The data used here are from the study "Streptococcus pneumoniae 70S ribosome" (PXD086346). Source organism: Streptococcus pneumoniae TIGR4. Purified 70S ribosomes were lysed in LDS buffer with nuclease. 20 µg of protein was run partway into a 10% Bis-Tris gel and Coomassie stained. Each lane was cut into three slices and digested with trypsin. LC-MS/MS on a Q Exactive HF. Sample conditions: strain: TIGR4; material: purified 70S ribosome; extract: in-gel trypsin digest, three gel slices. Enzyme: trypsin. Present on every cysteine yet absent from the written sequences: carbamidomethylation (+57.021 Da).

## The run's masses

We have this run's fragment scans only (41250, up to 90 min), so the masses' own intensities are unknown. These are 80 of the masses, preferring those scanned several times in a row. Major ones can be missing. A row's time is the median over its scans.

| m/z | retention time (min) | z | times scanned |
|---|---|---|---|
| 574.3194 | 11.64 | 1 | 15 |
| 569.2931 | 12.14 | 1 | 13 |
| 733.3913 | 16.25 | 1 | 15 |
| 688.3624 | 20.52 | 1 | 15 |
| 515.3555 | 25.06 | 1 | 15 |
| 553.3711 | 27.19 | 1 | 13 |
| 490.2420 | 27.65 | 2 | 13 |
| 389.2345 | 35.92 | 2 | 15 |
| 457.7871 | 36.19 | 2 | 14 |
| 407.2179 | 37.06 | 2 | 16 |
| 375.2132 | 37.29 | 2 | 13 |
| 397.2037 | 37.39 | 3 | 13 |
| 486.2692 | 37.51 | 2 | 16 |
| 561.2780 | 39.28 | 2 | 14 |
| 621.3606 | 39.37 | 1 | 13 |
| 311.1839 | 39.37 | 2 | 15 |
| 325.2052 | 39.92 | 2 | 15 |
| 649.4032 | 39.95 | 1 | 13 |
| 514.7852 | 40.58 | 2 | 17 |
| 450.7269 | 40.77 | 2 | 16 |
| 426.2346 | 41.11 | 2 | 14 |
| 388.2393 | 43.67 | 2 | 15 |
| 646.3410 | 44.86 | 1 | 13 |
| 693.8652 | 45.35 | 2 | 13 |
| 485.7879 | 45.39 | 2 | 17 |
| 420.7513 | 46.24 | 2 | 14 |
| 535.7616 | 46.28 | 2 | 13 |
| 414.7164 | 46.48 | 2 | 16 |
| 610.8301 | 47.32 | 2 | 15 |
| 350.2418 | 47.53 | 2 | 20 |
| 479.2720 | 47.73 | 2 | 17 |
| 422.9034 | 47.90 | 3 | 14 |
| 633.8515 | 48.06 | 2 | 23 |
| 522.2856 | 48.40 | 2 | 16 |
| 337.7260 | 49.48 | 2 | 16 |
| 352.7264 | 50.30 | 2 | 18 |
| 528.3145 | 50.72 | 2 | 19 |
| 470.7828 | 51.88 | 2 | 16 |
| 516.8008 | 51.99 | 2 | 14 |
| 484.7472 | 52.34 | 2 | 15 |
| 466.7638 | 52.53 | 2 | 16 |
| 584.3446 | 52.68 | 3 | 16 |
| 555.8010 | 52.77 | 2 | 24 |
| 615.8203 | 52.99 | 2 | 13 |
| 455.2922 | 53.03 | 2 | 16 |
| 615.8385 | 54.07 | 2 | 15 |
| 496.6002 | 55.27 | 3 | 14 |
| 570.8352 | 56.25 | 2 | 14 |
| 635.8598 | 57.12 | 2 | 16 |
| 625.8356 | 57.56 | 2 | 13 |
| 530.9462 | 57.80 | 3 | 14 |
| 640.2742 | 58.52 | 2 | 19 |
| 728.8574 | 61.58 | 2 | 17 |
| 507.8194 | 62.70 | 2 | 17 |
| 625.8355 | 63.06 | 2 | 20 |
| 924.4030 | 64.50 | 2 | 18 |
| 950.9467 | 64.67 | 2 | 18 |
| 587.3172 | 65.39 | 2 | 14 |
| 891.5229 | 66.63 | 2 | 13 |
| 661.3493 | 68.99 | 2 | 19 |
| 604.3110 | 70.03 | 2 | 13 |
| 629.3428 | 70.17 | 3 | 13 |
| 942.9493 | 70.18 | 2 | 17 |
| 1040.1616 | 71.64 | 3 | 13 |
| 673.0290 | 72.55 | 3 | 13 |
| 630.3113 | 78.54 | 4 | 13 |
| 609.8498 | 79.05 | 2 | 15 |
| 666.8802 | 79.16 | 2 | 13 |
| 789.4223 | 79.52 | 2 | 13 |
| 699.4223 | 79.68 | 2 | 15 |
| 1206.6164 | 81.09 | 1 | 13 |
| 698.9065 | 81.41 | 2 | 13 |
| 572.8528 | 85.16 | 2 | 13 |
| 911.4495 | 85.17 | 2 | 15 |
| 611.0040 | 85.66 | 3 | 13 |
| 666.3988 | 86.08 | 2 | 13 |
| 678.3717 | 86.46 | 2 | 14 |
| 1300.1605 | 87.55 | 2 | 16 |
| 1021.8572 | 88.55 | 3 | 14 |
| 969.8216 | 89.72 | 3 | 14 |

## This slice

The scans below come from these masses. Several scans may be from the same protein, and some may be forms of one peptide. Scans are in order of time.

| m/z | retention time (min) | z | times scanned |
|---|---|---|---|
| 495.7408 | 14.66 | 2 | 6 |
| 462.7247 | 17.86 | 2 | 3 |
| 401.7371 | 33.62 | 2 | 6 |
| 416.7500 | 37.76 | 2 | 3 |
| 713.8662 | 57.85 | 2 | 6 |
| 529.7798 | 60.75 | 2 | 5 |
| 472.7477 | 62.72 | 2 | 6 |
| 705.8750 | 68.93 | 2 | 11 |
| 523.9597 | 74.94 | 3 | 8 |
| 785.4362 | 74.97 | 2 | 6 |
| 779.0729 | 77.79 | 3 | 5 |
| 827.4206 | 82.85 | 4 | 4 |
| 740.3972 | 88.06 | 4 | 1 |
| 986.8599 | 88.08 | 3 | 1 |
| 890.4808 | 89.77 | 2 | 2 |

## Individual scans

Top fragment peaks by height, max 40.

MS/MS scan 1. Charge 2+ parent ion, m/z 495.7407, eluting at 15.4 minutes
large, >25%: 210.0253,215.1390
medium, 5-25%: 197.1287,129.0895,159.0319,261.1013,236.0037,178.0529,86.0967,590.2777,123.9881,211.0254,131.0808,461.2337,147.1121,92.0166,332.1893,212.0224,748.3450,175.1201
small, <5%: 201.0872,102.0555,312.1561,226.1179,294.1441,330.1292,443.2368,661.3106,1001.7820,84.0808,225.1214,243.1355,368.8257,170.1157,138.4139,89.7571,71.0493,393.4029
Possible sequences:
  EISAEEANK 0.99
From: Iron-compound ABC transporter, iron compound-binding protein (SP_1032, A0A0H2UPT5)
Peak assignments:
84.0808,Imm-K-NH3
86.0967,Imm-L/I
102.0555,a1
147.1121,y1
215.1390,a2
225.1214,b2-H2O
243.1355,b2
312.1561,b3-H2O
330.1292,internal-AEE
332.1893,y3
461.2337,y4
590.2777,y5
661.3106,y6
748.3450,y7

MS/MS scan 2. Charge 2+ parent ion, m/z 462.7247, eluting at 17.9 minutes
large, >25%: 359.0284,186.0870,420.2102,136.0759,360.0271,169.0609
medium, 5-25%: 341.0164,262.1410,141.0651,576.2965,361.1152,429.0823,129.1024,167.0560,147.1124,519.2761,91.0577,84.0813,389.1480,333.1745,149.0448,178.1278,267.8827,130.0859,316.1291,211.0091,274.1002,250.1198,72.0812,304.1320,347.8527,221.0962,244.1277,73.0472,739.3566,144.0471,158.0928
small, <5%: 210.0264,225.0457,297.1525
Possible sequences:
  ANYGVSADK 0.99
From: Iron-compound ABC transporter, iron compound-binding protein (SP_1032, A0A0H2UPT5)
Peak assignments:
72.0812,Imm-V
84.0813,Imm-K-NH3
129.1024,y1-H2O
130.0859,y1-NH3
136.0759,Imm-Y
147.1124,y1
158.0928,a2
169.0609,b2-NH3
186.0870,b2
244.1277,y2-H2O
262.1410,y2
274.1002,internal-SAD
333.1745,y3
389.1480,b4-NH3
420.2102,y4
519.2761,y5
576.2965,y6
739.3566,y7

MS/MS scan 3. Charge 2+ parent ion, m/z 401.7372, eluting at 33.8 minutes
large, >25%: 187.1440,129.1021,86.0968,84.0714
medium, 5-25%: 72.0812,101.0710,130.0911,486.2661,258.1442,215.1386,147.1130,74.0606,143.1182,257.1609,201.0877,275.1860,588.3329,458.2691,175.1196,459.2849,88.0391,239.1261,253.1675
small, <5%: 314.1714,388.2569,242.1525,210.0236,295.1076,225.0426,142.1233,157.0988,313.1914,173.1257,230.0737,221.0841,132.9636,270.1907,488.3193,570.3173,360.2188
Possible sequences:
  TLEALQK 0.45
  TIEALQK 0.45
These differ only by I and L, which have the same mass.
From: Iron-compound ABC transporter, iron compound-binding protein (SP_1032, A0A0H2UPT5)
Peak assignments for the leading candidate:
74.0606,a1
86.0968,Imm-L/I
101.0710,Imm-Q
129.1021,y1-H2O
147.1130,y1
187.1440,a2
201.0877,internal-EA
215.1386,b2
257.1609,y2-H2O
258.1442,y2-NH3
314.1714,internal-LEA
388.2569,y3
459.2849,y4
570.3173,y5-H2O
588.3329,y5

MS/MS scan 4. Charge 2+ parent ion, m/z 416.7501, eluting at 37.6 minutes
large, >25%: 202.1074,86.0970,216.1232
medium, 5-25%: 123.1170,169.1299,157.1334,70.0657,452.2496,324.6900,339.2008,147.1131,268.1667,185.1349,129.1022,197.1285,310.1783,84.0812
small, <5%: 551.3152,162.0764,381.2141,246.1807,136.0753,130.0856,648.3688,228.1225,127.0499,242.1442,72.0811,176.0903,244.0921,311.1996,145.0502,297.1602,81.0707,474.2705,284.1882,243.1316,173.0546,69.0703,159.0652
Possible sequences:
  IAPVAAYK 0.99
From: Iron-compound ABC transporter, iron compound-binding protein (SP_1032, A0A0H2UPT5)
Peak assignments:
70.0657,Imm-P
72.0811,Imm-V
84.0812,Imm-K-NH3
86.0970,Imm-L/I
129.1022,y1-H2O
130.0856,y1-NH3
136.0753,Imm-Y
147.1131,y1
157.1334,a2
268.1667,internal-APV
310.1783,y2
324.6900,y6^2
339.2008,internal-APVA
381.2141,y3
452.2496,y4
551.3152,y5
648.3688,y6

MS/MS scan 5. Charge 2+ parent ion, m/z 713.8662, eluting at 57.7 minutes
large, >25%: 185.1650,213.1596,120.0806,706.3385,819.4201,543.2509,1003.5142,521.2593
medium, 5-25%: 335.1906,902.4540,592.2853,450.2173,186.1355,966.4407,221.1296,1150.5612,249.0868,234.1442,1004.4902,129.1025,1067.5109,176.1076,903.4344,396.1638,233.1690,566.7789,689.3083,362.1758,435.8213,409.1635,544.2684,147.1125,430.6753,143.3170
Possible sequences:
  VLFTM(ox)INAADTSK 0.99
From: Iron-compound ABC transporter, iron compound-binding protein (SP_1032, A0A0H2UPT5)
Peak assignments:
120.0806,Imm-F
129.1025,y1-H2O
147.1125,y1
185.1650,a2
213.1596,b2
234.1442,y2
335.1906,y3
362.1758,internal-TM(ox)I
450.2173,y4
521.2593,y5
592.2853,y6
689.3083,y7-NH3
706.3385,y7
819.4201,y8
902.4540,y9-CH4SO
966.4407,y9
1067.5109,y10

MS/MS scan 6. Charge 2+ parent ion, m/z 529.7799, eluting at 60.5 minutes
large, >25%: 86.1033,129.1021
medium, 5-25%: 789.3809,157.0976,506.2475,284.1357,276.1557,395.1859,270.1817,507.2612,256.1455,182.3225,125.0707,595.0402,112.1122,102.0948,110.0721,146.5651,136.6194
Possible sequences:
  GVLPWTEEK 0.99
From: Iron-compound ABC transporter, iron compound-binding protein (SP_1032, A0A0H2UPT5)
Peak assignments:
129.1021,a2
157.0976,b2
270.1817,b3
276.1557,y2
506.2475,y4
789.3809,y6

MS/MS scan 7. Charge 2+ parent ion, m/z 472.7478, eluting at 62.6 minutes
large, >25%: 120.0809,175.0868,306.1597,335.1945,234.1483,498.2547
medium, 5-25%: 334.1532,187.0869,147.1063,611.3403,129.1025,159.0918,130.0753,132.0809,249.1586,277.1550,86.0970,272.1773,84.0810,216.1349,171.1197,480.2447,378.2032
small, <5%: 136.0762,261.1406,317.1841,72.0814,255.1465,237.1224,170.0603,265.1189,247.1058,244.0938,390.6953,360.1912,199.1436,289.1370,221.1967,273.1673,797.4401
Possible sequences:
  FWIYTSK 0.99
From: Iron-compound ABC transporter, iron compound-binding protein (SP_1032, A0A0H2UPT5)
Peak assignments:
84.0810,Imm-K-NH3
86.0970,Imm-L/I
120.0809,Imm-F
129.1025,y1-H2O
136.0762,Imm-Y
159.0918,Imm-W
216.1349,y2-H2O
234.1483,y2
237.1224,internal-YT-CO
247.1058,internal-YT-H2O
249.1586,internal-IY-CO
265.1189,internal-YT
277.1550,internal-IY
306.1597,a2
317.1841,y3-H2O
334.1532,b2
335.1945,y3
360.1912,internal-IYT-H2O
378.2032,internal-IYT
390.6953,y6-NH3^2
480.2447,y4-H2O
498.2547,y4
611.3403,y5

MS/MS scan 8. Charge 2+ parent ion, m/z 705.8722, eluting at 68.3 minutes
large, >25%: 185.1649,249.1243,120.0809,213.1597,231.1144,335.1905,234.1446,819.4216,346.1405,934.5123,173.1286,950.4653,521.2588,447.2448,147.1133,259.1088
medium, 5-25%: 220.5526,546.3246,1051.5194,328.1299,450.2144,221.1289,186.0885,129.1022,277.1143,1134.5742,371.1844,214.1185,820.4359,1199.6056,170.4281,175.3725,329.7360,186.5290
Compared with scan 5, this peptide measures about 15.99 Da lighter. Shared peaks include scan 5's b2, y1, y2, y3, y4, y5 and y8. Moved by the same mass: scan 5's y9 to 950.4653, y10 to 1051.5194.
Possible sequences:
  VLFTMINAADTSK 0.99
From: Iron-compound ABC transporter, iron compound-binding protein (SP_1032, A0A0H2UPT5)
Peak assignments:
120.0809,Imm-F
129.1022,y1-H2O
147.1133,y1
185.1649,a2
186.0885,internal-NA
213.1597,b2
221.1289,internal-FT-CO
231.1144,internal-FT-H2O
234.1446,y2
249.1243,internal-FT
335.1905,y3
450.2144,y4
521.2588,y5
819.4216,y8
950.4653,y9
1051.5194,y10

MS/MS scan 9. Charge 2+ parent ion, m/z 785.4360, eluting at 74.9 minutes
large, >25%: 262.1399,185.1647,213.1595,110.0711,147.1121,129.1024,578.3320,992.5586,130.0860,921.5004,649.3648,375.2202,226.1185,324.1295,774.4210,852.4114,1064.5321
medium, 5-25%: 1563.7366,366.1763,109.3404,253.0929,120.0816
Possible sequences:
  IVLDHAFGQTILDK 0.99
From: Iron-compound ABC transporter, iron compound-binding protein (SP_1032, A0A0H2UPT5)
Peak assignments:
110.0711,Imm-H
120.0816,Imm-F
129.1024,y1-H2O
130.0860,y1-NH3
147.1121,y1
185.1647,a2
213.1595,b2
253.0929,internal-DH
262.1399,y2
324.1295,internal-DHA
366.1763,internal-LDH
375.2202,y3
578.3320,b5
649.3648,b6
774.4210,y7
921.5004,y8
992.5586,y9
1064.5321,b10-H2O

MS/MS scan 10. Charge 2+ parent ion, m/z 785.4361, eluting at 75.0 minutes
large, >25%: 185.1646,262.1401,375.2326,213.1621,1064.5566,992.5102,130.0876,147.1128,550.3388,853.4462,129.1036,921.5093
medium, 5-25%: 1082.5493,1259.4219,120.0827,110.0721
Same precursor as scan 9 and at about the same time. The peaks in common include scan 9's b2, y1, y2 and y8.
Possible sequences:
  IVLDHAFGQTILDK 0.90
From: Iron-compound ABC transporter, iron compound-binding protein (SP_1032, A0A0H2UPT5)
Peak assignments:
110.0721,Imm-H
120.0827,Imm-F
129.1036,y1-H2O
130.0876,y1-NH3
147.1128,y1
185.1646,a2
213.1621,b2
262.1401,y2
853.4462,b8
921.5093,y8
1064.5566,b10-H2O
1082.5493,b10

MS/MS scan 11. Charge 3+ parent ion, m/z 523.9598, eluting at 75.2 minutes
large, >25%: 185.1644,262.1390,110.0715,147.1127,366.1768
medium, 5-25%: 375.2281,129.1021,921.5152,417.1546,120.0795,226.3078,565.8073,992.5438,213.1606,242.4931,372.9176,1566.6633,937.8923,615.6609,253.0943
Same neutral mass as scan 10, in a different charge state and at about the same time. The peaks in common include that scan's b2, y1, y2 and y8.
Possible sequences:
  IVLDHAFGQTILDK 0.90
From: Iron-compound ABC transporter, iron compound-binding protein (SP_1032, A0A0H2UPT5)
Peak assignments:
110.0715,Imm-H
120.0795,Imm-F
129.1021,y1-H2O
147.1127,y1
185.1644,a2
213.1606,b2
253.0943,internal-DH
262.1390,y2
366.1768,internal-LDH
375.2281,y3
921.5152,y8
992.5438,y9

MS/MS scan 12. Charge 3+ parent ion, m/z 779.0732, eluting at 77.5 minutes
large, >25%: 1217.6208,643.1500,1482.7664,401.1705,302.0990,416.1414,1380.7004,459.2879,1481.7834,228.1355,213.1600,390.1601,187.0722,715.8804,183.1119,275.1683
Possible sequences:
  INDADVIITYGDDKTLEALQK 0.45
  INDADVIITYGDDKTIEALQK 0.45
These differ only by I and L, which have the same mass.
From: Iron-compound ABC transporter, iron compound-binding protein (SP_1032, A0A0H2UPT5)
Peak assignments for the leading candidate:
228.1355,b2
275.1683,y2
459.2879,y4
1217.6208,y11
1380.7004,y12

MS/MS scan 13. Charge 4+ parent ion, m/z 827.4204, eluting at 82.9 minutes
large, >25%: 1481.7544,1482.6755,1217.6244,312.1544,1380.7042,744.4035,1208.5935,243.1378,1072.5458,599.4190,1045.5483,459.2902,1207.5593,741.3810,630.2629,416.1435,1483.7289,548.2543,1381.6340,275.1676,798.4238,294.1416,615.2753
Possible sequences:
  EISAEEANKINDADVIITYGDDKTLEALQK 0.30
  EISAEEANKINDADVIITYGDDKTIEALQK 0.30
These differ only by I and L, which have the same mass.
From: Iron-compound ABC transporter, iron compound-binding protein (SP_1032, A0A0H2UPT5), if the peptide is right
Peak assignments for the leading candidate:
243.1378,b2
275.1676,y2
312.1544,b3-H2O
416.1435,internal-NDAD
459.2902,y4
741.3810,y13^2
1045.5483,y19-H2O^2
1217.6244,y11
1380.7042,y12
1481.7544,y13
1482.6755,b14-H2O

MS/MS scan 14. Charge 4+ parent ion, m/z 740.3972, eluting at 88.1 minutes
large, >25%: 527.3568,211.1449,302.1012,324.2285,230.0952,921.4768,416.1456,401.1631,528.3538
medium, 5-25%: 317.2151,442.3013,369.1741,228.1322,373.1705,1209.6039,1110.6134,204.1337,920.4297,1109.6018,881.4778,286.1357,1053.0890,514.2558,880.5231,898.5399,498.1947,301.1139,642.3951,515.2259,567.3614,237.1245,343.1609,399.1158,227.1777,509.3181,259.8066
Possible sequences:
  INDADVIITYGDDKTLEALQKDPLLGK 0.45
  INDADVIITYGDDKTIEALQKDPLLGK 0.45
These differ only by I and L, which have the same mass.
From: Iron-compound ABC transporter, iron compound-binding protein (SP_1032, A0A0H2UPT5)
Peak assignments for the leading candidate:
204.1337,y2
228.1322,b2
301.1139,internal-NDA
317.2151,y3
324.2285,internal-PLL
343.1609,b3
401.1631,internal-DADV
527.3568,y5
880.5231,y8-H2O
898.5399,y8
1109.6018,y20^2

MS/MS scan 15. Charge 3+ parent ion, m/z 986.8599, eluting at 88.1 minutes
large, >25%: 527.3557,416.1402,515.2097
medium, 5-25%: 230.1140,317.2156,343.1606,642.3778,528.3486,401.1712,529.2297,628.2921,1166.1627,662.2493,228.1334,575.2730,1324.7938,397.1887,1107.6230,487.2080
Possible sequences:
  INDADVIITYGDDKTLEALQKDPLLGK 0.45
  INDADVIITYGDDKTIEALQKDPLLGK 0.45
These differ only by I and L, which have the same mass.
From: Iron-compound ABC transporter, iron compound-binding protein (SP_1032, A0A0H2UPT5)
Peak assignments for the leading candidate:
228.1334,b2
317.2156,y3
343.1606,b3
416.1402,internal-NDAD
527.3557,y5
529.2297,b5
628.2921,b6
642.3778,y6
1166.1627,y21^2
1324.7938,y12

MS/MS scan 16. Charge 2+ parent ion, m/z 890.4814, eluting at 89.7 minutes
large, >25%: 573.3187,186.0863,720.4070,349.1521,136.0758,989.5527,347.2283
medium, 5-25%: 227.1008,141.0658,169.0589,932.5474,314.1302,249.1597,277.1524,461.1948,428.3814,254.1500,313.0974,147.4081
Possible sequences:
  ANYLTDLGLVFPESLK 0.90
From: Iron-compound ABC transporter, iron compound-binding protein (SP_1032, A0A0H2UPT5)
Peak assignments:
136.0758,Imm-Y
169.0589,b2-NH3
186.0863,b2
227.1008,internal-PE
249.1597,internal-YL-CO
277.1524,internal-YL
347.2283,y3
349.1521,b3
573.3187,y5
720.4070,y6
932.5474,y8
989.5527,y9

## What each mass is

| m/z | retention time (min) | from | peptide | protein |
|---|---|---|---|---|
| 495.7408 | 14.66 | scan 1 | EISAEEANK | Iron-compound ABC transporter, iron compound-binding protein (A0A0H2UPT5) |
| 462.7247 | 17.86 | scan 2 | ANYGVSADK | Iron-compound ABC transporter, iron compound-binding protein (A0A0H2UPT5) |
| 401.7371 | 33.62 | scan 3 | TLEALQK (I or L uncertain) | Iron-compound ABC transporter, iron compound-binding protein (A0A0H2UPT5) |
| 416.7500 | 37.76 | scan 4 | IAPVAAYK | Iron-compound ABC transporter, iron compound-binding protein (A0A0H2UPT5) |
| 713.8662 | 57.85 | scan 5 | VLFTM(ox)INAADTSK | Iron-compound ABC transporter, iron compound-binding protein (A0A0H2UPT5) |
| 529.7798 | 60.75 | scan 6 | GVLPWTEEK | Iron-compound ABC transporter, iron compound-binding protein (A0A0H2UPT5) |
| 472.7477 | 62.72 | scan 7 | FWIYTSK | Iron-compound ABC transporter, iron compound-binding protein (A0A0H2UPT5) |
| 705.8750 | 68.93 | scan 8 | VLFTMINAADTSK | Iron-compound ABC transporter, iron compound-binding protein (A0A0H2UPT5) |
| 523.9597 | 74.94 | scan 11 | IVLDHAFGQTILDK | Iron-compound ABC transporter, iron compound-binding protein (A0A0H2UPT5) |
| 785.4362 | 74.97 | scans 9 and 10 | IVLDHAFGQTILDK | Iron-compound ABC transporter, iron compound-binding protein (A0A0H2UPT5) |
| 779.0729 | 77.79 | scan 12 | INDADVIITYGDDKTLEALQK (I or L uncertain) | Iron-compound ABC transporter, iron compound-binding protein (A0A0H2UPT5) |
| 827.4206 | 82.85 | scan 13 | EISAEEANKINDADVIITYGDDKTLEALQK (only a guess) | Iron-compound ABC transporter, iron compound-binding protein (A0A0H2UPT5), if the peptide is right |
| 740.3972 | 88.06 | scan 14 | INDADVIITYGDDKTLEALQKDPLLGK (I or L uncertain) | Iron-compound ABC transporter, iron compound-binding protein (A0A0H2UPT5) |
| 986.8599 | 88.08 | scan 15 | INDADVIITYGDDKTLEALQKDPLLGK (I or L uncertain) | Iron-compound ABC transporter, iron compound-binding protein (A0A0H2UPT5) |
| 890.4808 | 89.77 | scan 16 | ANYLTDLGLVFPESLK | Iron-compound ABC transporter, iron compound-binding protein (A0A0H2UPT5) |

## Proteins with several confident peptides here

- Scans 1, 2, 3, 4, 5, 6, 7, 8, 9, 10, 11, 12, 14, 15 and 16: 11 peptides of Iron-compound ABC transporter, iron compound-binding protein (SP_1032, A0A0H2UPT5). These scans cover residues 40-53, 82-99, 147-154, 209-228, 232-247 and 258-293 of its 341 residues. Scan 13 may belong here too.